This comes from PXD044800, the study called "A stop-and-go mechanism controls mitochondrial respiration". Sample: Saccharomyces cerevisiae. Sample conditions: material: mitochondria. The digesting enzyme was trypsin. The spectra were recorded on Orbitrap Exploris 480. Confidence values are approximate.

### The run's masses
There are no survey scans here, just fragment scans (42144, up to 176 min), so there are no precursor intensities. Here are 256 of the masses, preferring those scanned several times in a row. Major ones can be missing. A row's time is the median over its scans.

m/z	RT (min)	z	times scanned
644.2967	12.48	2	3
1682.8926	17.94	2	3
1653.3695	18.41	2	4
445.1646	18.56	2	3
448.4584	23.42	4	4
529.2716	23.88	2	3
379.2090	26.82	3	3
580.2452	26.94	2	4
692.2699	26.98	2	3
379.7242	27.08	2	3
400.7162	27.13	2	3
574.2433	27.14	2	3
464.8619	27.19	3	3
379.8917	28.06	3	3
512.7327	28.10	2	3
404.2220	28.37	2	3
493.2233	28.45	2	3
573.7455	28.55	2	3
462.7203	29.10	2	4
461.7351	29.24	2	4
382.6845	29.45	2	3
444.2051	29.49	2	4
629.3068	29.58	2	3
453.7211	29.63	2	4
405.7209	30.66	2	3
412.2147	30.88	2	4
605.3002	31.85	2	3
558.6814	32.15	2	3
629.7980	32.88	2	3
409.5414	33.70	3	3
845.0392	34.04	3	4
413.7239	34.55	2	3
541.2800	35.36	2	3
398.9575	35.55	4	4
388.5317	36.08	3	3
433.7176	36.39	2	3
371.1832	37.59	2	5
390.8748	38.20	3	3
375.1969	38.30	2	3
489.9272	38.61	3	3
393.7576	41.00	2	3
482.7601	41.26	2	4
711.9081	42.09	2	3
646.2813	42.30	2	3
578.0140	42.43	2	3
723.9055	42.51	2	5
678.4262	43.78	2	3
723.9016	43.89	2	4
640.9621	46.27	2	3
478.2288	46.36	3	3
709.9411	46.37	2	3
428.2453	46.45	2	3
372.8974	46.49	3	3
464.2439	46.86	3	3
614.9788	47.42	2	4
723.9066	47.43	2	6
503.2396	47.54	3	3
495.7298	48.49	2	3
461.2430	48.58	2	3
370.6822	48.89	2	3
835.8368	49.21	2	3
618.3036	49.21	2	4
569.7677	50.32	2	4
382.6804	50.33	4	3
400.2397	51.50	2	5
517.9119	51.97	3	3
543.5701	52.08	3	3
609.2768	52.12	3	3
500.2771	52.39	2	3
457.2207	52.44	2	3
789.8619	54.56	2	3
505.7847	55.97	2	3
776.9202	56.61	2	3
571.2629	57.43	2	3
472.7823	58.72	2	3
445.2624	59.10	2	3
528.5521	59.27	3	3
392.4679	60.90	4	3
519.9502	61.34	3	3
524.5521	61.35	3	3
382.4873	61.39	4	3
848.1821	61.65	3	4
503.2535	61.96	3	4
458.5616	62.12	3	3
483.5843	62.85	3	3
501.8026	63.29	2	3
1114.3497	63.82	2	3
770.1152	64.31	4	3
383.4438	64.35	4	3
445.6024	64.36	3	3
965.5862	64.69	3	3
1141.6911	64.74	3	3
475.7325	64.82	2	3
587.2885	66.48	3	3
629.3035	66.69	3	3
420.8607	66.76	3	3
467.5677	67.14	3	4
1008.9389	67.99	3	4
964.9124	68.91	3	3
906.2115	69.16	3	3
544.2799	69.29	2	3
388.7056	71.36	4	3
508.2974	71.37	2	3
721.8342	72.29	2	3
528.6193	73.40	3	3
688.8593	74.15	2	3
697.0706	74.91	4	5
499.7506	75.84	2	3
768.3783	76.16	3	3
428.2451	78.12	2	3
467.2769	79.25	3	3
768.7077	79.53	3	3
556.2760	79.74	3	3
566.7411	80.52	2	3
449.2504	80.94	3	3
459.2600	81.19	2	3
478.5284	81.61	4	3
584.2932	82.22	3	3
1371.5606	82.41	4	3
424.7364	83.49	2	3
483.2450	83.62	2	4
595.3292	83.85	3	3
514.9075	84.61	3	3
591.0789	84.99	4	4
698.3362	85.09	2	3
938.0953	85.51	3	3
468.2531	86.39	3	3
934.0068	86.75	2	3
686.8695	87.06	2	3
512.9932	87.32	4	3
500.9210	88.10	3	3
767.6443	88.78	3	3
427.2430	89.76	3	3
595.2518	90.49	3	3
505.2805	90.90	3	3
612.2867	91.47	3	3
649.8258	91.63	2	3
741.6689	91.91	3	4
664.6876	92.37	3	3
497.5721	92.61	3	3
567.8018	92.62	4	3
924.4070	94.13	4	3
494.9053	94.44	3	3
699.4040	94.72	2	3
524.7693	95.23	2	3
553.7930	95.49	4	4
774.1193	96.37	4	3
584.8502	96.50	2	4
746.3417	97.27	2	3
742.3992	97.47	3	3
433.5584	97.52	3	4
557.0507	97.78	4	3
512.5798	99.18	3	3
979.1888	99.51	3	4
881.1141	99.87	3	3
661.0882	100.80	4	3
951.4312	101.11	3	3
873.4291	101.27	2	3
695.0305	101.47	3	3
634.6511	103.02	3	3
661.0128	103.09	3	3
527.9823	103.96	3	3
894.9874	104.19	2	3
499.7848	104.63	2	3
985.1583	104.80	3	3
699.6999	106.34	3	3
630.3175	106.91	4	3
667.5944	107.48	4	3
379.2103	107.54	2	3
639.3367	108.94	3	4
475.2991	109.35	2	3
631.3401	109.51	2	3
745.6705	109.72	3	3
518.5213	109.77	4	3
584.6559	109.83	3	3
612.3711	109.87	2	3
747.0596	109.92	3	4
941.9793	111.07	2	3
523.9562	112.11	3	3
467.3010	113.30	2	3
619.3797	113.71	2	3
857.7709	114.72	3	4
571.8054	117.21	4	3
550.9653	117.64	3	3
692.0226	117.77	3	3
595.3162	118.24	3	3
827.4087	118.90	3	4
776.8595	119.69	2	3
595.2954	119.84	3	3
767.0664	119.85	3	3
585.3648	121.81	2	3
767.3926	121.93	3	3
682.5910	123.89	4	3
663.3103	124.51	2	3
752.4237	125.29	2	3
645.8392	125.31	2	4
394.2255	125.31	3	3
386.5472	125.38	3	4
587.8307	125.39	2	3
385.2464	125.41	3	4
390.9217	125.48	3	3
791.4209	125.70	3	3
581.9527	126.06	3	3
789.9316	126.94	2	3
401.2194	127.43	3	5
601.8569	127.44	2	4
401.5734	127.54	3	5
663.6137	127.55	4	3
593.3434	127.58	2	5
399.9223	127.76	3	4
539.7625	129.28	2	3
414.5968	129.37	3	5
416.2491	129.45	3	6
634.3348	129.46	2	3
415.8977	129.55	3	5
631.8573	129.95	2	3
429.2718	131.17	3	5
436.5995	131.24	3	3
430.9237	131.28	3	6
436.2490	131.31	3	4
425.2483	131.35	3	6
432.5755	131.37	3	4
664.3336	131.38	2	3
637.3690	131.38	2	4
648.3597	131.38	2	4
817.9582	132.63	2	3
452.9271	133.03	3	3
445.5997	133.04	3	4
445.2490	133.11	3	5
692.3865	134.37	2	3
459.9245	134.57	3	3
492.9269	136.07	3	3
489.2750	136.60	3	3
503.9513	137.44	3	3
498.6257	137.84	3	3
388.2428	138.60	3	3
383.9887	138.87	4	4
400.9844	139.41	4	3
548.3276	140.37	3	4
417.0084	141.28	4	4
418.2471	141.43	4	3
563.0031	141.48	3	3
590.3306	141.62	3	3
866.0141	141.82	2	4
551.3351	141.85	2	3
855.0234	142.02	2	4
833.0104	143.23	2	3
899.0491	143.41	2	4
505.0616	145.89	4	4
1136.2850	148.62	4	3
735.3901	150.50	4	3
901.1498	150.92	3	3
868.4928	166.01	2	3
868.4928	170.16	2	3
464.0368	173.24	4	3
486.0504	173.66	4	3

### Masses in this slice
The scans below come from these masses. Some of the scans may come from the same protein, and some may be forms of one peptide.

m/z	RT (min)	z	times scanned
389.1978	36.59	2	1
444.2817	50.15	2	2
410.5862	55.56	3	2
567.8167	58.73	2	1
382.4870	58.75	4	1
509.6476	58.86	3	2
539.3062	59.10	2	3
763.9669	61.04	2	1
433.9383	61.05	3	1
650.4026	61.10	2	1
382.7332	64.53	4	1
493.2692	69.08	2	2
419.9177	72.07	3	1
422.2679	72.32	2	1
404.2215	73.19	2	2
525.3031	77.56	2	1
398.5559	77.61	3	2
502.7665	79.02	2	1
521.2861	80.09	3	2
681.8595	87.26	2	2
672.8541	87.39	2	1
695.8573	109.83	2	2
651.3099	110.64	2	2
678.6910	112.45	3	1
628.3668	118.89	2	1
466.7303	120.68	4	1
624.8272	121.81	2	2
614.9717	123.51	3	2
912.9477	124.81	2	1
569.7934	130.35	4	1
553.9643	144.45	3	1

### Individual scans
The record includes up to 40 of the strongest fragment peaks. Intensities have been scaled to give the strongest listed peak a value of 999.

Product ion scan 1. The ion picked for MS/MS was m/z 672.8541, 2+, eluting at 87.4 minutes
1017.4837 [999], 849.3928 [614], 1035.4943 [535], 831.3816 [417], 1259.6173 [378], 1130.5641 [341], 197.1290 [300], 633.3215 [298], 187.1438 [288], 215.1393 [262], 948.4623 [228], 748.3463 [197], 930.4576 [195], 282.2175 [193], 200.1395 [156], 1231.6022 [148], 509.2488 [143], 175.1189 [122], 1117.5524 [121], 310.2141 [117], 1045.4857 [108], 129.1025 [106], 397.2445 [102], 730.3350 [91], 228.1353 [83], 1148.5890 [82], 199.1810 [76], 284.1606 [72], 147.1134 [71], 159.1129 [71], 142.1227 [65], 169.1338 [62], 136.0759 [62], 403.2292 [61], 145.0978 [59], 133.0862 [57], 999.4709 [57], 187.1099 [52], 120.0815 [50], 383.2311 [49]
Peptide call: LTIS(-h2o)VTDTEVER (0.60); alternatively LTISVT(-h2o)DTEVER (0.25)
Positional isomers that this scan does not fully resolve.
From: Cytochrome b-c1 complex subunit 1, mitochondrial (COR1, P07256)
Peak identities, assuming the first: 1017.48 = y9, 849.39 = y7, 831.38 = y7-H2O, 1130.56 = y10, 197.13 = b2-H2O, 633.32 = y5, 187.14 = a2, 215.14 = b2, 948.46 = y8, 748.35 = y6, 930.46 = y8-H2O, 509.25 = y9(2+), 175.12 = y1, 310.21 = b3-H2O, 397.24 = b4, 730.34 = y6-H2O, 284.16 = int TIS(-h2o), 403.23 = y3, 999.47 = y9-H2O, 383.23 = int TIS(-h2o)V

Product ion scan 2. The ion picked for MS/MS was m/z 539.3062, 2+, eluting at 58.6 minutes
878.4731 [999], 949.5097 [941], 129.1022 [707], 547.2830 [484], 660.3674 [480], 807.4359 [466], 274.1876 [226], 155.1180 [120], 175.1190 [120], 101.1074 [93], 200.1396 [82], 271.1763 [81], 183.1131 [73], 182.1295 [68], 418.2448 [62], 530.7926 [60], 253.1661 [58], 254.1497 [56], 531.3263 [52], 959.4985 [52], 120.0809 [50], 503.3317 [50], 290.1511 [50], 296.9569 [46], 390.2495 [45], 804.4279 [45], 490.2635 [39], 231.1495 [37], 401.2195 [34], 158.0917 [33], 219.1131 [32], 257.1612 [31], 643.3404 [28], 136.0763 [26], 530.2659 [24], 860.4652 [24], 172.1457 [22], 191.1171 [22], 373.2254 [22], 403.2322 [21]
Peptide call: KAAFLGSEVR (0.99)
From: Cytochrome b-c1 complex subunit 1, mitochondrial (COR1, P07256)
Peak identities: 878.47 = y8, 949.51 = y9, 547.28 = y5, 660.37 = y6, 807.44 = y7, 274.19 = y2, 175.12 = y1, 101.11 = a1, 200.14 = b2, 271.18 = b3, 183.11 = b2-NH3, 182.13 = b2-H2O, 418.24 = b4, 530.79 = prec-NH3(2+), 253.17 = b3-H2O, 254.15 = b3-NH3, 531.33 = b5, 120.08 = imm. F, 503.33 = a5, 290.15 = int AAF, 390.25 = a4, 804.43 = b8, 490.26 = y4, 401.22 = b4-NH3, 158.09 = y1-NH3, 219.11 = int AF, 257.16 = y2-NH3, 643.34 = y6-NH3, 860.47 = y8-H2O, 172.15 = a2, 191.12 = int AF-CO, 403.23 = y3

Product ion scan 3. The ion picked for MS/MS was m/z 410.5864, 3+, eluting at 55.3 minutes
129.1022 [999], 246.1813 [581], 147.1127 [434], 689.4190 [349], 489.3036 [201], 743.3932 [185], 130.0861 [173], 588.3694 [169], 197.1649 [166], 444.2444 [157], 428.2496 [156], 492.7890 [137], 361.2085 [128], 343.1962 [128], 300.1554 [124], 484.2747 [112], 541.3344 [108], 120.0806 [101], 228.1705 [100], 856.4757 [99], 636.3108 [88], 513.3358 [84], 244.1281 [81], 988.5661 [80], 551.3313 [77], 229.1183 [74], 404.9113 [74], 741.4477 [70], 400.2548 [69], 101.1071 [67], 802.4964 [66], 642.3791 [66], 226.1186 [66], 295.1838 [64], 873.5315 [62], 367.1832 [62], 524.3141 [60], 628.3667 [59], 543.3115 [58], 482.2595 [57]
Peptide call: KIDAITVKDVK (0.99)
From: Cytochrome b-c1 complex subunit 1, mitochondrial (COR1, P07256)
Peak identities: 129.10 = y1-H2O, 246.18 = y2, 147.11 = y1, 689.42 = y6, 489.30 = y4, 130.09 = y1-NH3, 588.37 = y5, 444.24 = int TVKD, 428.25 = b4, 492.79 = b9(2+), 361.21 = y3, 343.20 = y3-H2O, 300.16 = int IDA, 484.27 = b9-NH3(2+), 541.33 = b5, 228.17 = y2-H2O, 513.34 = a5, 244.13 = int KD, 988.57 = y9, 551.33 = y10(2+), 229.12 = int ID, 404.91 = prec-NH3(3+), 741.45 = b7, 400.25 = a4, 101.11 = a1, 802.50 = y7, 642.38 = b6, 873.53 = y8, 524.31 = b5-NH3

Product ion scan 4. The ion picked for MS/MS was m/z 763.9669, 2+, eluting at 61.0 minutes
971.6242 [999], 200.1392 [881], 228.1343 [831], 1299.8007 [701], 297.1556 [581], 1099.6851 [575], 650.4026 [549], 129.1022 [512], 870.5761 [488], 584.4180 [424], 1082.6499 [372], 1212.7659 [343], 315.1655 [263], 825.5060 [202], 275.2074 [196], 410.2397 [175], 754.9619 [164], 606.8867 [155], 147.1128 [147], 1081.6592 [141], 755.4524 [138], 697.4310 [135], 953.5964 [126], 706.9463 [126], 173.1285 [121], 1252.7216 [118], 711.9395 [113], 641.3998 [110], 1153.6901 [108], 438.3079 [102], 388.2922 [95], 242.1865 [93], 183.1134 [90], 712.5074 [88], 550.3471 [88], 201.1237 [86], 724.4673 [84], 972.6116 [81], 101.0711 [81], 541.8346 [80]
Peptide call: NLSLQTGTKPVLKK (0.99)
From: Cytochrome b-c1 complex subunit 1, mitochondrial (COR1, P07256)
Peak identities: 971.62 = y9, 200.14 = a2, 228.13 = b2, 1299.80 = y12, 297.16 = b3-H2O, 1099.69 = y10, 650.40 = y12(2+), 129.10 = y1-H2O, 870.58 = y8, 584.42 = y5, 1082.65 = y10-NH3, 1212.77 = y11, 315.17 = b3, 275.21 = y2, 410.24 = b4-H2O, 754.96 = prec-H2O(2+), 606.89 = y11(2+), 147.11 = y1, 755.45 = prec-NH3(2+), 706.95 = y13(2+), 173.13 = int LS-CO, 1252.72 = b12, 641.40 = y12-H2O(2+), 438.31 = int KPVL, 388.29 = y3, 242.19 = int LK, 183.11 = int LS-H2O, 712.51 = y6, 550.35 = y10(2+), 201.12 = int LS, 101.07 = imm. Q, 541.83 = y10-NH3(2+)

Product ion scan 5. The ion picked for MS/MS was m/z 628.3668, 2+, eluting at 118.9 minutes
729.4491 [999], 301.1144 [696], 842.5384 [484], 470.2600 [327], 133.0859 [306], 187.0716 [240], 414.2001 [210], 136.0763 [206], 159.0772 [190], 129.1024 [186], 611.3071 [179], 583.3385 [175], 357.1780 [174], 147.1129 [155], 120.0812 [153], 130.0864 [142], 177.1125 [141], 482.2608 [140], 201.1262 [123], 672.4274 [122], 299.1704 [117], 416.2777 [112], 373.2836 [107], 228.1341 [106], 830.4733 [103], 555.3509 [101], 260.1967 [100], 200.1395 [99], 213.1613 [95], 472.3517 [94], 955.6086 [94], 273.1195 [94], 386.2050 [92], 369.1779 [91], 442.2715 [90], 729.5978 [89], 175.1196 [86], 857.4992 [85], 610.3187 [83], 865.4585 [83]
Peptide call: DANLLGAEVLIK (0.99)
From: Cytochrome b-c1 complex subunit 1, mitochondrial (COR1, P07256)
Peak identities: 729.45 = y7, 301.11 = b3, 842.54 = y8, 187.07 = b2, 414.20 = b4, 159.08 = a2, 129.10 = y1-H2O, 357.18 = int GAEV, 147.11 = y1, 130.09 = y1-NH3, 672.43 = y6, 299.17 = int ANL, 373.28 = y3, 228.13 = int NL, 260.20 = y2, 200.14 = int NL-CO, 213.16 = int VL, 472.35 = y4, 955.61 = y9, 273.12 = a3, 386.21 = a4, 865.46 = b9-H2O

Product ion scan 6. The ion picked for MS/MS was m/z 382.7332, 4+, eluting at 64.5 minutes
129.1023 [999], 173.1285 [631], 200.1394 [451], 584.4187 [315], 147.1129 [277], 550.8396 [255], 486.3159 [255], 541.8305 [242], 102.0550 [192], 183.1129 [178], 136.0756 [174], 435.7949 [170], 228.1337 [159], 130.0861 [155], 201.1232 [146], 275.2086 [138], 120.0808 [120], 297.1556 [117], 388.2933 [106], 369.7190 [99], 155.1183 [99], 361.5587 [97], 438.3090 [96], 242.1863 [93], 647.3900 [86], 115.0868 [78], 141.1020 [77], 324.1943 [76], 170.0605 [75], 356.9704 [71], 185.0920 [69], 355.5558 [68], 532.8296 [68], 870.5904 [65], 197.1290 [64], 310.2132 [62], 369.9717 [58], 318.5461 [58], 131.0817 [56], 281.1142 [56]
Against scan 4, the neutral mass is about 0.98 Da heavier. The peaks in common include scan 4's b2, y1, y2, y3, y5 and y8. Shifted by that mass, divided by the ion's charge: that scan's y10(2+) to 550.84.
Peptide call: NLSLQ(deam)TGTKPVLKK (0.98)
From: Cytochrome b-c1 complex subunit 1, mitochondrial (COR1, P07256)
Peak identities: 129.10 = y1-H2O, 173.13 = int LS-CO, 200.14 = a2, 584.42 = y5, 147.11 = y1, 550.84 = y10(2+), 486.32 = y9(2+), 541.83 = y10-H2O(2+), 183.11 = int LS-H2O, 435.79 = y8(2+), 228.13 = b2, 130.09 = y1-NH3, 201.12 = int LS, 275.21 = y2, 297.16 = b3-H2O, 388.29 = y3, 438.31 = int KPVL, 242.19 = int LK, 870.59 = y8, 197.13 = int PV, 310.21 = int PVL

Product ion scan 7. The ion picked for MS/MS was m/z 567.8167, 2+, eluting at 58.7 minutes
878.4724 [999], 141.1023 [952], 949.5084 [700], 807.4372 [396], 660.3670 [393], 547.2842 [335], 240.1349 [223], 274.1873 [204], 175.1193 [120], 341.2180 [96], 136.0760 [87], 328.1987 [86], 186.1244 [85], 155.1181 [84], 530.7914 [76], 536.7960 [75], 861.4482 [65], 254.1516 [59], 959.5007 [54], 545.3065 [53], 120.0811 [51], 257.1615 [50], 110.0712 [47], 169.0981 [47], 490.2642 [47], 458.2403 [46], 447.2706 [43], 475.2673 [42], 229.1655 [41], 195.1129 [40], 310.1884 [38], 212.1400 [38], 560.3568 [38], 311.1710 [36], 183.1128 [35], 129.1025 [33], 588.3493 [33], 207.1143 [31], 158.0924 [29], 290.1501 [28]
Against scan 2, the neutral mass is about 57.02 Da heavier. The peaks in common include scan 2's y1, y2, y4, y5, y6, y7, y8 and y9. Shifted by that mass: scan 2's b2 to 257.16, b3 to 328.20, b4 to 475.27, b5 to 588.35, b8 to 861.45.
Peptide call: K(cam)AAFLGSEVR (0.60); alternatively (cam)-KAAFLGSEVR (0.25)
Positional isomers that this scan does not fully resolve.
From: Cytochrome b-c1 complex subunit 1, mitochondrial (COR1, P07256)
Peak identities, assuming the first: 878.47 = y8, 949.51 = y9, 807.44 = y7, 660.37 = y6, 547.28 = y5, 240.13 = b2-NH3, 274.19 = y2, 175.12 = y1, 328.20 = b3, 861.45 = b8, 120.08 = imm. F, 257.16 = b2, 490.26 = y4, 458.24 = b4-NH3, 447.27 = a4, 475.27 = b4, 229.17 = a2, 310.19 = b3-H2O, 560.36 = a5, 311.17 = b3-NH3, 588.35 = b5, 158.09 = y1-NH3, 290.15 = int AAF

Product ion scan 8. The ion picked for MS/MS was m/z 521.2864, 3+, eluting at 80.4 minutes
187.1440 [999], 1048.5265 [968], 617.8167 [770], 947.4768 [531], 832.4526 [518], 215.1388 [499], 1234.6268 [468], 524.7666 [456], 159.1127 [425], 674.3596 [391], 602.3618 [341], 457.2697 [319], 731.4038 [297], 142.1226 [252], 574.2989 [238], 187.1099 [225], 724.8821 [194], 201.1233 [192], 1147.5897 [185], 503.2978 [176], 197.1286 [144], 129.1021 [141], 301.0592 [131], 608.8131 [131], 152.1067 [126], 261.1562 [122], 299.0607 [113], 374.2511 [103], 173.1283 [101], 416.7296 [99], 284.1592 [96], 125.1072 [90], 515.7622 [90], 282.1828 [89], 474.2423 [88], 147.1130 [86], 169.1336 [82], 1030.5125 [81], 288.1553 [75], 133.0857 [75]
Peptide call: LTISVTDTEVERAK (0.99)
From: Cytochrome b-c1 complex subunit 1, mitochondrial (COR1, P07256)
Peak identities: 187.14 = a2, 1048.53 = y9, 617.82 = y11(2+), 947.48 = y8, 832.45 = y7, 215.14 = b2, 1234.63 = y11, 524.77 = y9(2+), 674.36 = y12(2+), 602.36 = y5, 731.40 = y6, 574.30 = y10(2+), 724.88 = y13(2+), 201.12 = y2-NH3, 1147.59 = y10, 503.30 = y4, 197.13 = b2-H2O, 129.10 = y1-H2O, 608.81 = y11-H2O(2+), 374.25 = y3, 416.73 = y7(2+), 515.76 = y9-H2O(2+), 474.24 = y8(2+), 147.11 = y1, 1030.51 = y9-H2O, 288.16 = int SVT

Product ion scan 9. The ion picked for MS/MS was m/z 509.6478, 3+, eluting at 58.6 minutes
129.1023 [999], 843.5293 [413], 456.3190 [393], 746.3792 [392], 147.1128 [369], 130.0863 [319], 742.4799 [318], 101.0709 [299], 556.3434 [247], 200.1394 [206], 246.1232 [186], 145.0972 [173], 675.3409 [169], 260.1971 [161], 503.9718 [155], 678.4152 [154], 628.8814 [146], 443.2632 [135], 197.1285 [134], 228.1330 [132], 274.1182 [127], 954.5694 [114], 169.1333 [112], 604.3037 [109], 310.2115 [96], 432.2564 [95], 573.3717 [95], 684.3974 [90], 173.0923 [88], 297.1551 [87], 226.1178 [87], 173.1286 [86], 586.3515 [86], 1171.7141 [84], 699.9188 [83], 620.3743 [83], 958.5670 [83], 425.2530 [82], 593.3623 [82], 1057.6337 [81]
Peptide call: KNLSLQTGTKPVLK (0.99)
From: Cytochrome b-c1 complex subunit 1, mitochondrial (COR1, P07256)
Peak identities: 129.10 = y1-H2O, 843.53 = y8, 456.32 = y4, 147.11 = y1, 130.09 = y1-NH3, 742.48 = y7, 101.07 = imm. Q, 556.34 = b5, 200.14 = int NL-CO, 260.20 = y2, 503.97 = prec-NH3(3+), 443.26 = b4, 197.13 = int PV, 228.13 = int NL, 954.57 = y9-NH3, 169.13 = int PV-CO, 310.21 = int PVL, 684.40 = b6, 226.12 = b2-NH3, 586.35 = y11(2+), 1171.71 = y11, 699.92 = y13(2+), 425.25 = b4-H2O

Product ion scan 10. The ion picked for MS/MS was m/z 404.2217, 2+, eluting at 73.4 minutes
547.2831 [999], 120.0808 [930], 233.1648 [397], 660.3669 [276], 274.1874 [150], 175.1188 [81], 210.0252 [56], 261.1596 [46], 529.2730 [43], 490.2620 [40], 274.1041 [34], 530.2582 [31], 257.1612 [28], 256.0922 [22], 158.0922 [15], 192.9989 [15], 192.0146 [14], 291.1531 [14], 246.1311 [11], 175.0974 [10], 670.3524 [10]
Compared with scan 2, the neutral mass is about 270.17 Da lighter. Recurring here: that scan's y1, y2, y4, y5 and y6. Moved by the same mass: that scan's b5 to 261.16 (b2 here).
Peptide call: FLGSEVR (0.99)
From: Cytochrome b-c1 complex subunit 1, mitochondrial (COR1, P07256)
Peak identities: 547.28 = y5, 120.08 = imm. F, 233.16 = a2, 660.37 = y6, 274.19 = y2, 175.12 = y1, 261.16 = b2, 529.27 = y5-H2O, 490.26 = y4, 274.10 = int GSE, 530.26 = y5-NH3, 257.16 = y2-NH3, 256.09 = int GSE-H2O, 158.09 = y1-NH3

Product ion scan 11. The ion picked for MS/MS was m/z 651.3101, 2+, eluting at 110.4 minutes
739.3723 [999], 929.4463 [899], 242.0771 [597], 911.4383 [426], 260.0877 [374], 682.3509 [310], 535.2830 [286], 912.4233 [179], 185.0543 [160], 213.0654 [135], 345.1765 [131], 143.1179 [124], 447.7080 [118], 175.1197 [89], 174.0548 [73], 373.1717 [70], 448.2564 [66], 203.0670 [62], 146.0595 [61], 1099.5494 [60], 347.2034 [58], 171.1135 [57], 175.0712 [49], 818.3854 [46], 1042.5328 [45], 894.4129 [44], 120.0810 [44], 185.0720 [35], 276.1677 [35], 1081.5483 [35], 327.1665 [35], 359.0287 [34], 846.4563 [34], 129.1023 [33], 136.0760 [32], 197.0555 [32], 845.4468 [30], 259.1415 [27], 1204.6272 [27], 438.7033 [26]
Peptide call: DSGLW(kyn)GFSTATR (0.90)
From: Cytochrome b-c1 complex subunit 1, mitochondrial (COR1, P07256)
Peak identities: 739.37 = y7, 929.45 = y8, 242.08 = b3-H2O, 911.44 = y8-H2O, 260.09 = b3, 682.35 = y6, 535.28 = y5, 912.42 = y8-NH3, 185.05 = b2-H2O, 345.18 = a4, 143.12 = int GL-CO, 175.12 = y1, 373.17 = b4, 203.07 = b2, 1099.55 = y10, 347.20 = y3, 171.11 = int GL, 175.07 = a2, 1042.53 = y9, 120.08 = imm. F, 276.17 = y2, 1081.55 = y10-H2O, 259.14 = y2-NH3

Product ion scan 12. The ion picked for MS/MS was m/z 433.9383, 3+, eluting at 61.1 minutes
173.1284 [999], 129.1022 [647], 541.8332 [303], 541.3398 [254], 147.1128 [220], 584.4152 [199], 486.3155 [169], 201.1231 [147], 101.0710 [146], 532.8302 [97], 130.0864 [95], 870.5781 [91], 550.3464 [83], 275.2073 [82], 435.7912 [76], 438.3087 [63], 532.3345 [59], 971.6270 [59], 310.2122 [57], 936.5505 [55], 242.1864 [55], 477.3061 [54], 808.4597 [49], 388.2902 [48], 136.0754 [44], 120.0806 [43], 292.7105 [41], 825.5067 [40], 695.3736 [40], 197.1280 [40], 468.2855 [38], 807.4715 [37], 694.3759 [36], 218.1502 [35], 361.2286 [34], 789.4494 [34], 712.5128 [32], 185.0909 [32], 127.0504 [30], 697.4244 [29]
Compared with scan 4, this peptide measures about 227.13 Da lighter. Shared peaks include that scan's y1, y2, y3, y5, y6, y8, y9 and y10(2+).
Peptide call: SLQTGTKPVLKK (0.99)
From: Cytochrome b-c1 complex subunit 1, mitochondrial (COR1, P07256)
Peak identities: 173.13 = a2, 129.10 = y1-H2O, 541.83 = y10-NH3(2+), 541.34 = y10-H2O(2+), 147.11 = y1, 584.42 = y5, 486.32 = y9(2+), 201.12 = b2, 101.07 = imm. Q, 130.09 = y1-NH3, 870.58 = y8, 550.35 = y10(2+), 275.21 = y2, 435.79 = y8(2+), 438.31 = int KPVL, 971.63 = y9, 310.21 = int PVL, 242.19 = int LK, 477.31 = y9-H2O(2+), 388.29 = y3, 292.71 = y5(2+), 197.13 = int PV, 712.51 = y6

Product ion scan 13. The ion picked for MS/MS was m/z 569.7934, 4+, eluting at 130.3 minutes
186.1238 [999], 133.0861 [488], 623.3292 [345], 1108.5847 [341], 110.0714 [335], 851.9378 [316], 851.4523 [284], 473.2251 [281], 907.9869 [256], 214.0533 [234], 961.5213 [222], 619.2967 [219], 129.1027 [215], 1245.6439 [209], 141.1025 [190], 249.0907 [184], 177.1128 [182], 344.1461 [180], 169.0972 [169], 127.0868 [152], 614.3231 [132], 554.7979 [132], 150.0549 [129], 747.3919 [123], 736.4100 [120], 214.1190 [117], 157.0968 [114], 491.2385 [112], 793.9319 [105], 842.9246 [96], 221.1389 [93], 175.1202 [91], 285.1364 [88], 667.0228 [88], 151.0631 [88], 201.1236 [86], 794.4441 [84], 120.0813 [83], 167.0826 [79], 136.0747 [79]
Peptide call: NVTM(ox)IDDLIHFTLKQW(ox)NR (0.75)
From: Cytochrome b-c1 complex subunit 1, mitochondrial (COR1, P07256), if the peptide is right
Peak identities: 186.12 = a2, 623.33 = y9(2+), 1108.58 = y8, 110.07 = imm. H, 851.45 = y13(2+), 473.23 = y3-H2O, 907.99 = y14(2+), 961.52 = y7, 619.30 = y4, 1245.64 = y9, 249.09 = int TM(ox), 344.15 = int IDD, 614.32 = y9-H2O(2+), 554.80 = y8(2+), 747.39 = y5, 736.41 = y11(2+), 214.12 = b2, 491.24 = y3, 793.93 = y12(2+), 842.92 = y13-NH3(2+), 175.12 = y1, 285.14 = int HF, 201.12 = int VT, 120.08 = imm. F

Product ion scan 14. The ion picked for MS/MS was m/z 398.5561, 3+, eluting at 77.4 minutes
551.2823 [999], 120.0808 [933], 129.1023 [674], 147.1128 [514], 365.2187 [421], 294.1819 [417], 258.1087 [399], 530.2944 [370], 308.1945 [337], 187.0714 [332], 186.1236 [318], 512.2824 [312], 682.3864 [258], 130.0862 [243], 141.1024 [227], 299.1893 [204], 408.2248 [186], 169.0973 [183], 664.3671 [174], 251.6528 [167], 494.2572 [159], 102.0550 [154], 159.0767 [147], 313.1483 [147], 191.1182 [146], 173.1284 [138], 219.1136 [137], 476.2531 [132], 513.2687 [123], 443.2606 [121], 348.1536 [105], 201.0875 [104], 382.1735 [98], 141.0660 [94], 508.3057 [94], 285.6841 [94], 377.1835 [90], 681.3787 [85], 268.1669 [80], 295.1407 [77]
Peptide call: GSK(cam)LSLGEAFK (0.40); alternatively (cam)-GSKLSLGEAFK (0.30)
Positional isomers that this scan does not fully resolve.
From: Cytochrome b-c1 complex subunit 1, mitochondrial (COR1, P07256), if the peptide is right
Peak identities, assuming the first: 551.28 = y5, 120.08 = imm. F, 129.10 = y1-H2O, 147.11 = y1, 365.22 = y3, 294.18 = y2, 258.11 = int GEA, 530.29 = b5, 187.07 = int GE, 512.28 = b5-H2O, 682.39 = b7-H2O, 130.09 = y1-NH3, 664.37 = y6, 494.26 = y4, 102.06 = imm. E, 159.08 = int GE-CO, 313.15 = b3-NH3, 191.12 = int AF-CO, 219.11 = int AF, 476.25 = y4-H2O, 513.27 = b5-NH3, 443.26 = b4, 348.15 = int EAF, 201.09 = int EA

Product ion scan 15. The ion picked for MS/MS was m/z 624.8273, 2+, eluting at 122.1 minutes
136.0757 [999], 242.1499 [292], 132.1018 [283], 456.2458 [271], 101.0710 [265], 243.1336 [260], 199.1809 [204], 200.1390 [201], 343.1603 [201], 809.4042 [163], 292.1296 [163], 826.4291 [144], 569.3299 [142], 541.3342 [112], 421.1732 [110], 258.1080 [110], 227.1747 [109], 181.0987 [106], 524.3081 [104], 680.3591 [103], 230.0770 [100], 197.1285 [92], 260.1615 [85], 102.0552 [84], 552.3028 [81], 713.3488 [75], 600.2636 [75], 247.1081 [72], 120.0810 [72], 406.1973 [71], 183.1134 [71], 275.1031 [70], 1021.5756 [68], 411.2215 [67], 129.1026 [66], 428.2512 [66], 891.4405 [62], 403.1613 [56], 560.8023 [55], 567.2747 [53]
Peptide call: LLDNIQEYQL (0.99)
From: Cytochrome b-c1 complex subunit 1, mitochondrial (COR1, P07256)
Peak identities: 136.08 = imm. Y, 242.15 = y2-H2O, 132.10 = y1, 456.25 = b4, 101.07 = imm. Q, 243.13 = y2-NH3, 199.18 = a2, 343.16 = int LDN, 809.40 = b7-NH3, 292.13 = int YQ, 826.43 = b7, 569.33 = b5, 541.33 = a5, 421.17 = int QEY, 258.11 = int QE, 227.17 = b2, 680.36 = b6-NH3, 230.08 = int DN, 260.16 = y2, 102.06 = imm. E, 552.30 = b5-NH3, 406.20 = y3-NH3, 428.25 = a4, 403.16 = int QEY-H2O

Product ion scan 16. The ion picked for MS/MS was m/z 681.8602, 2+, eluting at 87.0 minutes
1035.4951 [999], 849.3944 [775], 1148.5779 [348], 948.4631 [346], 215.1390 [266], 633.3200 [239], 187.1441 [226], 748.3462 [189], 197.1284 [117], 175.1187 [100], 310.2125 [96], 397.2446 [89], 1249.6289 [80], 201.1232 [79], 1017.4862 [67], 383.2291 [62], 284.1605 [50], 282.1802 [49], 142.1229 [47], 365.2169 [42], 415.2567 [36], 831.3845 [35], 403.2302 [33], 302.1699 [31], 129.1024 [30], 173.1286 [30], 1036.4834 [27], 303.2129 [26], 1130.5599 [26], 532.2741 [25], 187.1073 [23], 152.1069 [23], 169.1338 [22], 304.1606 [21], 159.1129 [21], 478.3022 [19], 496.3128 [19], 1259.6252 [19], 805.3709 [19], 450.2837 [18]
Compared with scan 8, this peptide measures about 199.13 Da lighter. Shared peaks include that scan's b2. Shifted by that mass: scan 8's y3 to 175.12 (y1 here), y4 to 304.16 (y2 here), y5 to 403.23 (y3 here), y6 to 532.27 (y4 here), y7 to 633.32 (y5 here).
Peptide call: LTISVTDTEVER (0.99)
From: Cytochrome b-c1 complex subunit 1, mitochondrial (COR1, P07256)
Peak identities: 1035.50 = y9, 849.39 = y7, 1148.58 = y10, 948.46 = y8, 215.14 = b2, 633.32 = y5, 187.14 = a2, 748.35 = y6, 197.13 = b2-H2O, 175.12 = y1, 310.21 = b3-H2O, 397.24 = b4-H2O, 1249.63 = y11, 201.12 = int IS, 1017.49 = y9-H2O, 284.16 = int TIS-H2O, 415.26 = b4, 831.38 = y7-H2O, 403.23 = y3, 302.17 = int TIS, 173.13 = int IS-CO, 1130.56 = y10-H2O, 532.27 = y4, 187.11 = int SV, 304.16 = y2, 159.11 = int SV-CO, 496.31 = b5-H2O

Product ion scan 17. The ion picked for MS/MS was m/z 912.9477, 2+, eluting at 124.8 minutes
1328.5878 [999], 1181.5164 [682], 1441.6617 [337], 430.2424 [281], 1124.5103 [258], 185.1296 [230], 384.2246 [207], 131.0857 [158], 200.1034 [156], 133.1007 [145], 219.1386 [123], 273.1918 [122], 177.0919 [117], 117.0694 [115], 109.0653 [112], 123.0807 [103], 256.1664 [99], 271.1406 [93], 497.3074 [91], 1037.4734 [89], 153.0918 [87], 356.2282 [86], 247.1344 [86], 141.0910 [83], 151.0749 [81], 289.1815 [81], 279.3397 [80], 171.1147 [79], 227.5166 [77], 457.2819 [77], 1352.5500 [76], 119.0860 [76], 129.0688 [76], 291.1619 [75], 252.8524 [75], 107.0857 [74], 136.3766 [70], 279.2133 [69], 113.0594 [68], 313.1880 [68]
Peptide call: LAAQIFGSYN(-nh3)AFEPASR (0.70)
From: Cytochrome b-c1 complex subunit 1, mitochondrial (COR1, P07256), if the peptide is right
Peak identities: 1328.59 = y12, 1181.52 = y11, 1441.66 = y13, 430.24 = y4, 1124.51 = y10, 185.13 = b2, 384.22 = b4, 200.10 = int AQ, 256.17 = b3, 271.14 = int AAQ, 497.31 = b5, 1037.47 = y9, 356.23 = a4, 313.19 = int AQI

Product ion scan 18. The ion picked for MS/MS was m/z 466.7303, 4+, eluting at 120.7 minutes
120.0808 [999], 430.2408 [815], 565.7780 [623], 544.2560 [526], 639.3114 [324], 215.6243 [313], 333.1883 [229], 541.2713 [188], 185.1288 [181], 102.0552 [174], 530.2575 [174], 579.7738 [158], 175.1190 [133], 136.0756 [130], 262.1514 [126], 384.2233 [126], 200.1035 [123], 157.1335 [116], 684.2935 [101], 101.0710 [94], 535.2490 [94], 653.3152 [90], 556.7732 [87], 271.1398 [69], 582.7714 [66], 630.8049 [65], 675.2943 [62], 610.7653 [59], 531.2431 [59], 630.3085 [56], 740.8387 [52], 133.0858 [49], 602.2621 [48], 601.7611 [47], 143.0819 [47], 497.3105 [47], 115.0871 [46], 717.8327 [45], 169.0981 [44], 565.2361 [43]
Peptide call: LAAQIFGSYNAFEPASR and a sodium ion in place of a proton (+21.982 Da), position not fixed by the fragments (0.90)
From: Cytochrome b-c1 complex subunit 1, mitochondrial (COR1, P07256)
Peak identities: 120.08 = imm. F, 430.24 = y4, 215.62 = y4(2+), 333.19 = y3, 185.13 = b2, 175.12 = y1, 136.08 = imm. Y, 262.15 = y2, 384.22 = b4, 200.10 = int AQ, 157.13 = a2, 101.07 = imm. Q, 271.14 = int AAQ, 675.29 = y12-H2O(2+), 610.77 = y11(2+), 740.84 = y13(2+), 602.26 = y11-NH3(2+), 601.76 = y11-H2O(2+), 143.08 = int AA, 497.31 = b5, 115.09 = int AA-CO, 169.10 = int PA

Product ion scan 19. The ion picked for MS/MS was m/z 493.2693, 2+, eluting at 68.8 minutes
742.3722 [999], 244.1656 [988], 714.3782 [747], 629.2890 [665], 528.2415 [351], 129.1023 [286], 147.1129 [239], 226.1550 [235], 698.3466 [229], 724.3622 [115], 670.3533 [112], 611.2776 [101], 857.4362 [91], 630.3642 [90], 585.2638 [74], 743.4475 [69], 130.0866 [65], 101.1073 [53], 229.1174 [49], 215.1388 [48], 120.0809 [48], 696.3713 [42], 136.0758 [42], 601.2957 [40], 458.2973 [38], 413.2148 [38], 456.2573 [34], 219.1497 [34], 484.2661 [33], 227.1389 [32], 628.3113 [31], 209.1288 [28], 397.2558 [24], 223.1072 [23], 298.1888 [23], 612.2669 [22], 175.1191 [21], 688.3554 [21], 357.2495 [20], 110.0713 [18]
Peptide call: (fo)-LRDDTLPK (0.85)
From: Cytochrome b-c1 complex subunit 1, mitochondrial (COR1, P07256)
Peak identities: 742.37 = b6, 244.17 = y2, 714.38 = a6, 629.29 = b5, 528.24 = b4, 129.10 = y1-H2O, 147.11 = y1, 226.16 = y2-H2O, 724.36 = b6-H2O, 611.28 = b5-H2O, 130.09 = y1-NH3, 101.11 = imm. K, 215.14 = int TL, 601.30 = a5, 458.30 = y4, 413.21 = b3, 484.27 = prec-H2O(2+), 227.14 = y2-NH3, 298.19 = b2, 612.27 = b5-NH3, 688.36 = y6, 357.25 = y3

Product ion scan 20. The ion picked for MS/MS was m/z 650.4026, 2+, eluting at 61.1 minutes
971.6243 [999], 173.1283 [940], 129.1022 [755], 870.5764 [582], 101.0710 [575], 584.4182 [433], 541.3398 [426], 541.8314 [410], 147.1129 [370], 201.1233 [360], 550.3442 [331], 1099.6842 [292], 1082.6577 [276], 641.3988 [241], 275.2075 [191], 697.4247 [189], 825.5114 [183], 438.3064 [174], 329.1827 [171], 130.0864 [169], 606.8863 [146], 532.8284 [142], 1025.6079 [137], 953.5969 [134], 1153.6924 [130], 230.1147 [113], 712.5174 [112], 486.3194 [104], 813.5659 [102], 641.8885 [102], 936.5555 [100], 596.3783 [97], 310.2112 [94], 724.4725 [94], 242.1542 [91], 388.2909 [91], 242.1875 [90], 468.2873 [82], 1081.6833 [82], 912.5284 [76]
Same neutral mass as scan 12, at another charge and at about the same time. Recurring here: scan 12's y2, y3, y5, y6, y8, y9, y9(2+) and y10(2+).
Peptide call: SLQTGTKPVLKK (0.99)
From: Cytochrome b-c1 complex subunit 1, mitochondrial (COR1, P07256)
Peak identities: 971.62 = y9, 173.13 = a2, 129.10 = y1-H2O, 870.58 = y8, 101.07 = imm. Q, 584.42 = y5, 541.34 = y10-H2O(2+), 541.83 = y10-NH3(2+), 147.11 = y1, 201.12 = b2, 550.34 = y10(2+), 1099.68 = y10, 1082.66 = y10-NH3, 641.40 = prec-H2O(2+), 275.21 = y2, 438.31 = int KPVL, 329.18 = b3, 130.09 = y1-NH3, 606.89 = y11(2+), 1025.61 = b10, 1153.69 = b11, 230.11 = int QT, 712.52 = y6, 486.32 = y9(2+), 813.57 = y7, 641.89 = prec-NH3(2+), 310.21 = int PVL, 388.29 = y3, 242.19 = int LK, 1081.68 = y10-H2O, 912.53 = b9

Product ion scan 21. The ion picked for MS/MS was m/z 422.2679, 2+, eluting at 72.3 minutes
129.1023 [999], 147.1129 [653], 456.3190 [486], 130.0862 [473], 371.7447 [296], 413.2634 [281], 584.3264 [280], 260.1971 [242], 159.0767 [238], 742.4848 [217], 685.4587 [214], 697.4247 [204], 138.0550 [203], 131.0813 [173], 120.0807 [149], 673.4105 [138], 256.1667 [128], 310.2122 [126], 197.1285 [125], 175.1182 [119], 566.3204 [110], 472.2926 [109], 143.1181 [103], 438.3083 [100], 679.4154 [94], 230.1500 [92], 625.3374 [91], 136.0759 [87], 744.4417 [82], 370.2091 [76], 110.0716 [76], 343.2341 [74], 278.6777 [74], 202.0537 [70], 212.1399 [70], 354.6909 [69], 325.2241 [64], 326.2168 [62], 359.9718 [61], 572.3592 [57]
Against scan 9, this peptide measures about 683.40 Da lighter. Recurring here: that scan's y1, y2, y4 and y7.
Peptide call: TGTKPVLK (0.99)
From: Cytochrome b-c1 complex subunit 1, mitochondrial (COR1, P07256)
Peak identities: 129.10 = y1-H2O, 147.11 = y1, 456.32 = y4, 130.09 = y1-NH3, 371.74 = y7(2+), 413.26 = prec-H2O(2+), 260.20 = y2, 159.08 = b2, 742.48 = y7, 685.46 = y6, 697.42 = b7, 131.08 = a2, 310.21 = int PVL, 197.13 = int PV, 438.31 = y4-H2O, 679.42 = b7-H2O, 230.15 = int TK, 370.21 = b4-H2O, 343.23 = y6(2+), 212.14 = int TK-H2O, 325.22 = int KPV

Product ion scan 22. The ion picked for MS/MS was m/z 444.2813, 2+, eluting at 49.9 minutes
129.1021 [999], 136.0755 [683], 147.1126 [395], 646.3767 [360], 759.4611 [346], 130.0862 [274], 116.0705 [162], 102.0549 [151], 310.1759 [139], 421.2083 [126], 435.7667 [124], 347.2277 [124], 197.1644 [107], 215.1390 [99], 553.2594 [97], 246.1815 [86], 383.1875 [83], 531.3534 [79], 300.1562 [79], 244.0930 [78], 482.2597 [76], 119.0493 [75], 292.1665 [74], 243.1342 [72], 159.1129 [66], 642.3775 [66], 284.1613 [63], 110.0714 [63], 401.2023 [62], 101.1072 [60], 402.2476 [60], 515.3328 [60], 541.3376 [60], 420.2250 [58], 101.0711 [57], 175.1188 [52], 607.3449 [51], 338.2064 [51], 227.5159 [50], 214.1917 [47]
Against scan 3, the neutral mass is about 342.19 Da lighter. Recurring here: that scan's b5, b6, y1 and y2. Shifted by that mass: that scan's y6 to 347.23 (y3 here), y8 to 531.35 (y5 here), y9 to 646.38 (y6 here).
Peptide call: KIDAITVK (0.99)
From: Cytochrome b-c1 complex subunit 1, mitochondrial (COR1, P07256)
Peak identities: 129.10 = y1-H2O, 147.11 = y1, 646.38 = y6, 759.46 = y7, 130.09 = y1-NH3, 435.77 = prec-NH3(2+), 347.23 = y3, 246.18 = y2, 531.35 = y5, 300.16 = int IDA, 642.38 = b6, 401.20 = int DAIT, 101.11 = a1, 541.34 = b5, 214.19 = a2

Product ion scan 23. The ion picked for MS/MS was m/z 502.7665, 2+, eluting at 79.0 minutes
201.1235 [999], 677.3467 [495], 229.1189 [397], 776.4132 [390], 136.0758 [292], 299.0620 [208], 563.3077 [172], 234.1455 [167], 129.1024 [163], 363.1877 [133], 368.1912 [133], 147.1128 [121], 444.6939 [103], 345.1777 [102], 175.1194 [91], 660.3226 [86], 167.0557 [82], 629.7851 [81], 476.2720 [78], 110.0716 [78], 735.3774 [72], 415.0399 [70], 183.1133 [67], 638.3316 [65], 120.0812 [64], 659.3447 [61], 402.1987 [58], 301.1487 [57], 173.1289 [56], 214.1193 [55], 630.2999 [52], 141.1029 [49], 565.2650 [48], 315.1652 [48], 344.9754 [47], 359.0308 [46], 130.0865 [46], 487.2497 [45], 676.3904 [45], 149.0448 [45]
Peptide call: DLVNSIESK (0.99)
From: Cytochrome b-c1 complex subunit 1, mitochondrial (COR1, P07256)
Peak identities: 201.12 = a2, 677.35 = y6, 229.12 = b2, 776.41 = y7, 563.31 = y5, 234.15 = y2, 129.10 = y1-H2O, 363.19 = y3, 147.11 = y1, 345.18 = y3-H2O, 660.32 = y6-NH3, 476.27 = y4, 301.15 = int VNS, 214.12 = int VN, 315.17 = int NSI, 130.09 = y1-NH3

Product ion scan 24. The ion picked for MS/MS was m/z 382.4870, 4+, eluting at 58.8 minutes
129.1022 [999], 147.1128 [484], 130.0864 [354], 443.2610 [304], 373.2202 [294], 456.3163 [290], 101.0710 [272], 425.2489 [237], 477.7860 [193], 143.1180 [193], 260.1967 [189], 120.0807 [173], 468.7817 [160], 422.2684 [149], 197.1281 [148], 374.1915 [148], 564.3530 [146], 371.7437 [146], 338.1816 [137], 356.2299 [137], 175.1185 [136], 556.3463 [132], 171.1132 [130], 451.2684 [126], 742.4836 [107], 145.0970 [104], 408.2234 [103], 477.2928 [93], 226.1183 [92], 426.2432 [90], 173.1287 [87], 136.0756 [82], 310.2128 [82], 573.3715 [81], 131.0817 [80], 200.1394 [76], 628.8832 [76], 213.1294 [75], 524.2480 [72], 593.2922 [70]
Same neutral mass as scan 9, at another charge and at about the same time. The peaks in common include scan 9's b4, b5, y1, y2, y4 and y7.
Peptide call: KNLSLQTGTKPVLK (0.99)
From: Cytochrome b-c1 complex subunit 1, mitochondrial (COR1, P07256)
Peak identities: 129.10 = y1-H2O, 147.11 = y1, 130.09 = y1-NH3, 443.26 = b4, 456.32 = y4, 101.07 = imm. Q, 425.25 = b4-H2O, 477.79 = y9-NH3(2+), 260.20 = y2, 422.27 = y8(2+), 197.13 = int PV, 371.74 = y7(2+), 356.23 = b3, 556.35 = b5, 742.48 = y7, 477.29 = y9-H2O(2+), 226.12 = b2-NH3, 310.21 = int PVL, 213.13 = b4-H2O(2+)

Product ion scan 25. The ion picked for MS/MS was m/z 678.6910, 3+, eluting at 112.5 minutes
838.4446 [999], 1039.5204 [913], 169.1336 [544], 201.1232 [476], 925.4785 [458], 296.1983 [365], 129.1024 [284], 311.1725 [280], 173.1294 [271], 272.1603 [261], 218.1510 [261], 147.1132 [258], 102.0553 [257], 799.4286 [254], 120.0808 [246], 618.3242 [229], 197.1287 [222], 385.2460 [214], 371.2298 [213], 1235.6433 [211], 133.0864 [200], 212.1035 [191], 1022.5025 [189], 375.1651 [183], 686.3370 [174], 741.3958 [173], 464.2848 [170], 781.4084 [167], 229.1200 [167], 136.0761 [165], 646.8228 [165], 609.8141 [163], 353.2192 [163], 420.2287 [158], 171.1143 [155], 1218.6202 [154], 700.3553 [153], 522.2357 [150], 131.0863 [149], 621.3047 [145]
Peptide call: ISLAVEGEPVNSPNYFVAK (0.99)
From: Cytochrome b-c1 complex subunit 1, mitochondrial (COR1, P07256)
Peak identities: 838.44 = y7, 1039.52 = y9, 169.13 = int PV-CO, 201.12 = b2, 925.48 = y8, 296.20 = b3-H2O, 129.10 = y1-H2O, 311.17 = int PVN, 173.13 = a2, 272.16 = int SLA, 218.15 = y2, 147.11 = y1, 102.06 = imm. E, 799.43 = b8, 120.08 = imm. F, 618.32 = y11(2+), 197.13 = int PV, 385.25 = b4, 371.23 = int SLAV, 1235.64 = y11, 212.10 = int PN, 1022.50 = y9-NH3, 375.17 = int PNY, 741.40 = y6, 464.28 = y4, 781.41 = b8-H2O, 229.12 = int VE, 136.08 = imm. Y, 609.81 = y11-NH3(2+), 171.11 = int AV, 1218.62 = y11-NH3, 522.24 = int PNYF, 621.30 = int PNYFV

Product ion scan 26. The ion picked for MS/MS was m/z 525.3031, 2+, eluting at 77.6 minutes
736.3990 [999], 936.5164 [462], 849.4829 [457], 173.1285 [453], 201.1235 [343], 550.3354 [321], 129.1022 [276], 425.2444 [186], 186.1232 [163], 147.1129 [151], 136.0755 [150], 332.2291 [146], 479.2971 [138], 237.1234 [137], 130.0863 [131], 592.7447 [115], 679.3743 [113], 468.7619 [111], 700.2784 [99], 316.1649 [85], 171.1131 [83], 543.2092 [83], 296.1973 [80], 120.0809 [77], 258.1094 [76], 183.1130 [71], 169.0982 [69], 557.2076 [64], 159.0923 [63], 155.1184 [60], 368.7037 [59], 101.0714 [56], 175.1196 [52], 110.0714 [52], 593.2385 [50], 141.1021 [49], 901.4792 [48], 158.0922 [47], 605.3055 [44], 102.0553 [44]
Peptide call: LSLGEAFK(cam)K (0.90)
From: Cytochrome b-c1 complex subunit 1, mitochondrial (COR1, P07256)
Peak identities: 736.40 = y6, 936.52 = y8, 849.48 = y7, 173.13 = a2, 201.12 = b2, 550.34 = y4, 129.10 = y1-H2O, 425.24 = y7(2+), 147.11 = y1, 332.23 = y2, 479.30 = y3, 130.09 = y1-NH3, 679.37 = y5, 468.76 = y8(2+), 171.11 = int LG, 296.20 = b3-H2O, 120.08 = imm. F, 258.11 = int GEA, 183.11 = b2-H2O, 368.70 = y6(2+), 102.06 = imm. E

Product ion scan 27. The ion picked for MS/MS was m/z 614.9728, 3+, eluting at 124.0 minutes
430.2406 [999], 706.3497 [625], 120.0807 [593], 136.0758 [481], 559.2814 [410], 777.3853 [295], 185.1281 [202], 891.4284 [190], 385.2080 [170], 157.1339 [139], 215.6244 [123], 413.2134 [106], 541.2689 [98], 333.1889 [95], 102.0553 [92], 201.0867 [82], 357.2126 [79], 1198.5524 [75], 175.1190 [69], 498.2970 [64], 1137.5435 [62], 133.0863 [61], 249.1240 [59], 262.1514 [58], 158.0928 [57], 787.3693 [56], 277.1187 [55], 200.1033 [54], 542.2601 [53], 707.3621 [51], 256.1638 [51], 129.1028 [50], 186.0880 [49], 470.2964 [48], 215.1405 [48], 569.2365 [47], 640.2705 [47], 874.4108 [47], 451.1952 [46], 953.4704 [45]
Against scan 18, this peptide measures about 21.00 Da lighter. The peaks in common include scan 18's b2, y1, y2, y3, y4 and y4(2+).
Peptide call: LAAQ(deam)IFGSYNAFEPASR (0.99)
From: Cytochrome b-c1 complex subunit 1, mitochondrial (COR1, P07256)
Peak identities: 430.24 = y4, 706.35 = y6, 120.08 = imm. F, 136.08 = imm. Y, 559.28 = y5, 777.39 = y7, 185.13 = b2, 891.43 = y8, 385.21 = b4, 157.13 = a2, 215.62 = y4(2+), 413.21 = y4-NH3, 541.27 = y5-H2O, 333.19 = y3, 102.06 = imm. E, 201.09 = int AQ(deam), 357.21 = a4, 1198.55 = y11, 175.12 = y1, 498.30 = b5, 1137.54 = b11, 249.12 = int FE-CO, 262.15 = y2, 158.09 = y1-NH3, 277.12 = int FE, 542.26 = y5-NH3, 256.16 = b3, 186.09 = int NA, 470.30 = a5, 874.41 = y8-NH3

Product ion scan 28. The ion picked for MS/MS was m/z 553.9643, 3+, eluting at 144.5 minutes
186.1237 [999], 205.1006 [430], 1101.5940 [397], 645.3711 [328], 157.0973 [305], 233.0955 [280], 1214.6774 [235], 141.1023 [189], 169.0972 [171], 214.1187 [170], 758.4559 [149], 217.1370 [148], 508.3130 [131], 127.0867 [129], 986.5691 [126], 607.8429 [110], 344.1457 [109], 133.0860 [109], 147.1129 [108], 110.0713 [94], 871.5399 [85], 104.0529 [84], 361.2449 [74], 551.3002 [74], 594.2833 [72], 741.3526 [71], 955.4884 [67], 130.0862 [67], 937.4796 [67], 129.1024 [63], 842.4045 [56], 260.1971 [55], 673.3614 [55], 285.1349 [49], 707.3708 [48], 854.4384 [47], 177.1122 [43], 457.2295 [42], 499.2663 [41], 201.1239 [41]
Peptide call: NVTMIDDLIHFTLK (0.99)
From: Cytochrome b-c1 complex subunit 1, mitochondrial (COR1, P07256)
Peak identities: 186.12 = a2, 205.10 = int TM-CO, 1101.59 = y9, 645.37 = y5, 233.10 = int TM, 1214.68 = y10, 214.12 = b2, 758.46 = y6, 508.31 = y4, 986.57 = y8, 607.84 = y10(2+), 344.15 = int IDD, 147.11 = y1, 110.07 = imm. H, 871.54 = y7, 104.05 = imm. M, 361.24 = y3, 551.30 = y9(2+), 130.09 = y1-NH3, 129.10 = y1-H2O, 260.20 = y2, 673.36 = y11(2+), 285.13 = int HF, 457.23 = int IDDL, 499.27 = int IHFT, 201.12 = int VT

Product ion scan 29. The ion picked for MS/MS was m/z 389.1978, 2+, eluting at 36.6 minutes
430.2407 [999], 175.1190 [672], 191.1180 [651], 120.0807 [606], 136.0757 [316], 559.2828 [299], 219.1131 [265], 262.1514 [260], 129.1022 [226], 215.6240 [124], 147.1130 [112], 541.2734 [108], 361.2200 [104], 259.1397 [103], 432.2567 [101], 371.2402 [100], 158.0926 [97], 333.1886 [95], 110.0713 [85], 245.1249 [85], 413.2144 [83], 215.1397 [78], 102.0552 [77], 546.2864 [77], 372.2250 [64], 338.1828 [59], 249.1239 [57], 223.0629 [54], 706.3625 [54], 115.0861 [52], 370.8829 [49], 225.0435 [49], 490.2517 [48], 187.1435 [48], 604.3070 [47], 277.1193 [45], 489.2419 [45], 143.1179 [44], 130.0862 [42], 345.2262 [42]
Against scan 27, this peptide measures about 1065.52 Da lighter. Shared peaks include that scan's y1, y2, y3, y4, y4(2+) and y5.
Peptide call: AFEPASR (0.99)
From: Cytochrome b-c1 complex subunit 1, mitochondrial (COR1, P07256)
Peak identities: 430.24 = y4, 175.12 = y1, 191.12 = a2, 120.08 = imm. F, 559.28 = y5, 219.11 = b2, 262.15 = y2, 215.62 = y4(2+), 541.27 = y5-H2O, 158.09 = y1-NH3, 333.19 = y3, 245.12 = y2-NH3, 413.21 = y4-NH3, 102.06 = imm. E, 249.12 = int FE-CO, 277.12 = int FE

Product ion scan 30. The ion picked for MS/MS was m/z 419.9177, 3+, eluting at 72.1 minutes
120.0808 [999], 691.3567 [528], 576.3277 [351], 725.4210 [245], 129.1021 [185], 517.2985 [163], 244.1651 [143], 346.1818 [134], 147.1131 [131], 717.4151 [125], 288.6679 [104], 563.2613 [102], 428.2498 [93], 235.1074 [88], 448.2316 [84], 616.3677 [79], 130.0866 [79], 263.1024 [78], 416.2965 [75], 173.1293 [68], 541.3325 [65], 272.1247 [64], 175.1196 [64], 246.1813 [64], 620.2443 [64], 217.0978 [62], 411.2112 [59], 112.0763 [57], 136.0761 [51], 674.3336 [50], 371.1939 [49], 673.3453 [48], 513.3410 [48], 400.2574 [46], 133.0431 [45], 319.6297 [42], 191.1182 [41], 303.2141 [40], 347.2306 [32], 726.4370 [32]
Compared with scan 3, the neutral mass is about 27.99 Da heavier. The peaks in common include that scan's b4, b5, y1 and y2. Shifted by that mass: scan 3's y4 to 517.30, y5 to 616.37, y6 to 717.42.
Peptide call: KIDAITVK(fo)DVK (0.90)
From: Cytochrome b-c1 complex subunit 1, mitochondrial (COR1, P07256)
Peak identities: 129.10 = y1-H2O, 517.30 = y4, 147.11 = y1, 717.42 = y6, 428.25 = b4, 616.37 = y5, 130.09 = y1-NH3, 541.33 = b5, 246.18 = y2, 513.34 = a5, 400.26 = a4

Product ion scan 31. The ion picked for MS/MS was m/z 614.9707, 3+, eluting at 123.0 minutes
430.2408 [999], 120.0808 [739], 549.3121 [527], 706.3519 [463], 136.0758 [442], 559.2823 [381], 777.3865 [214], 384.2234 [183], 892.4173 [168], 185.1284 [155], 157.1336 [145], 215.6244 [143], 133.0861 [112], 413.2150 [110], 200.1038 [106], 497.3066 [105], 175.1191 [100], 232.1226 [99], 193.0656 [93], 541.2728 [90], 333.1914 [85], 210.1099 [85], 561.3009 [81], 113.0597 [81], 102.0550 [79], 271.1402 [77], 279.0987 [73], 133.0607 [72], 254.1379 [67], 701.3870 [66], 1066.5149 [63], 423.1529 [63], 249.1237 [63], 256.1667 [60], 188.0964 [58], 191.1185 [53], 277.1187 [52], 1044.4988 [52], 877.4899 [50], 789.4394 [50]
Same precursor as scan 27. A modification may sit on another residue here, which would move the fragments between the two sites. The peaks in common include scan 27's b3, y1, y3, y4, y4(2+), y5, y6 and y7.
Peptide call: LAAQIFGSYN(deam)AFEPASR (0.99)
From: Cytochrome b-c1 complex subunit 1, mitochondrial (COR1, P07256)
Peak identities: 430.24 = y4, 120.08 = imm. F, 706.35 = y6, 136.08 = imm. Y, 559.28 = y5, 777.39 = y7, 384.22 = b4, 892.42 = y8, 185.13 = b2, 157.13 = a2, 215.62 = y4(2+), 413.22 = y4-NH3, 200.10 = int AQ, 497.31 = b5, 175.12 = y1, 541.27 = y5-H2O, 333.19 = y3, 102.06 = imm. E, 271.14 = y5-H2O(2+), 279.10 = int YN(deam), 1066.51 = b10, 423.15 = int GSYN(deam), 249.12 = int FE-CO, 256.17 = b3, 277.12 = int FE

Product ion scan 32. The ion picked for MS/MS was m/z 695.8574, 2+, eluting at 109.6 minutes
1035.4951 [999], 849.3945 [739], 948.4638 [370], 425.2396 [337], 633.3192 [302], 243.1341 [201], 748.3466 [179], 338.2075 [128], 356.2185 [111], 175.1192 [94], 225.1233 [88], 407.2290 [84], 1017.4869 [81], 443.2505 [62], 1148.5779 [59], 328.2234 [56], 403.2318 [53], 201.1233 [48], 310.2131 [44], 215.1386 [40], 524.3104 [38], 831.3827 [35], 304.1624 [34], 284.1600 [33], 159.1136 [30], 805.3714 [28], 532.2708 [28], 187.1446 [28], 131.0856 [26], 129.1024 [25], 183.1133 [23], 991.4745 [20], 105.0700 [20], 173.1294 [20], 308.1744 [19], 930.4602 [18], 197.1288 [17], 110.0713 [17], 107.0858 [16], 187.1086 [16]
Relative to scan 16, the neutral mass is about 27.99 Da heavier. The peaks in common include that scan's y3, y4, y5, y6, y7, y8, y9 and y10. Moved by the same mass: that scan's b2 to 243.13, b4 to 443.25.
Peptide call: (fo)-LTISVTDTEVER (0.80); alternatively LT(fo)ISVTDTEVER (0.05)
Positional isomers that this scan does not fully resolve.
From: Cytochrome b-c1 complex subunit 1, mitochondrial (COR1, P07256)
Peak identities, assuming the first: 1035.50 = y9, 849.39 = y7, 948.46 = y8, 425.24 = b4-H2O, 633.32 = y5, 243.13 = b2, 748.35 = y6, 338.21 = b3-H2O, 356.22 = b3, 175.12 = y1, 225.12 = b2-H2O, 1017.49 = y9-H2O, 443.25 = b4, 1148.58 = y10, 328.22 = a3, 403.23 = y3, 201.12 = int IS, 215.14 = a2, 524.31 = b5-H2O, 831.38 = y7-H2O, 304.16 = y2, 159.11 = int SV-CO, 532.27 = y4, 183.11 = int IS-H2O, 173.13 = int IS-CO, 930.46 = y8-H2O, 187.11 = int SV

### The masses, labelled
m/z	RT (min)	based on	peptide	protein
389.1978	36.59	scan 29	AFEPASR	COR1
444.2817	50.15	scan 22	KIDAITVK	COR1
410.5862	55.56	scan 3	KIDAITVKDVK	COR1
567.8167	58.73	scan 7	K(cam)AAFLGSEVR (site uncertain)	COR1
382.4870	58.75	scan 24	KNLSLQTGTKPVLK	COR1
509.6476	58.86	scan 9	KNLSLQTGTKPVLK	COR1
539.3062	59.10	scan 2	KAAFLGSEVR	COR1
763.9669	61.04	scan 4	NLSLQTGTKPVLKK	COR1
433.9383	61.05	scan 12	SLQTGTKPVLKK	COR1
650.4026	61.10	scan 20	SLQTGTKPVLKK	COR1
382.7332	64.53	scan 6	NLSLQ(deam)TGTKPVLKK	COR1
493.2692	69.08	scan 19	(fo)-LRDDTLPK	COR1
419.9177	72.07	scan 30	KIDAITVK(fo)DVK	COR1
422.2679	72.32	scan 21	TGTKPVLK	COR1
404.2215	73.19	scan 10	FLGSEVR	COR1
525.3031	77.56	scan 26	LSLGEAFK(cam)K	COR1
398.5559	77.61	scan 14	GSK(cam)LSLGEAFK (only a guess)	COR1, if the peptide is right
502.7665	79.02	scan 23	DLVNSIESK	COR1
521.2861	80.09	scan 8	LTISVTDTEVERAK	COR1
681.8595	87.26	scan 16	LTISVTDTEVER	COR1
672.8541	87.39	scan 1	LTIS(-h2o)VTDTEVER (site uncertain)	COR1
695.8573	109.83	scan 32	(fo)-LTISVTDTEVER (site uncertain)	COR1
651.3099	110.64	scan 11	DSGLW(kyn)GFSTATR	COR1
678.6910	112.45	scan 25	ISLAVEGEPVNSPNYFVAK	COR1
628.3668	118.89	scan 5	DANLLGAEVLIK	COR1
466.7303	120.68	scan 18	LAAQIFGSYNAFEPASR, carrying a sodium ion in place of a proton (+21.982 Da) at an undetermined site	COR1
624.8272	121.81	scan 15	LLDNIQEYQL	COR1
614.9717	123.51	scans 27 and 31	LAAQIFGSYN(deam)AFEPASR	COR1
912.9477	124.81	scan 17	LAAQIFGSYN(-nh3)AFEPASR (uncertain)	COR1, if the peptide is right
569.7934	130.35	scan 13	NVTM(ox)IDDLIHFTLKQW(ox)NR (uncertain)	COR1, if the peptide is right
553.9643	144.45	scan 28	NVTMIDDLIHFTLK	COR1

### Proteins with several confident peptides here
- Scans 1, 2, 3, 4, 5, 6, 7, 8, 9, 10, 11, 12, 15, 16, 18, 19, 20, 21, 22, 23, 24, 25, 26, 27, 28, 29, 30, 31 and 32: 20 peptides of Cytochrome b-c1 complex subunit 1, mitochondrial (COR1, P07256). These scans cover residues 218-258, 261-296, 302-311, 324-349, 354-367, 386-397 and 401-419 of its 457 residues. Scans 13, 14 and 17 may belong here too.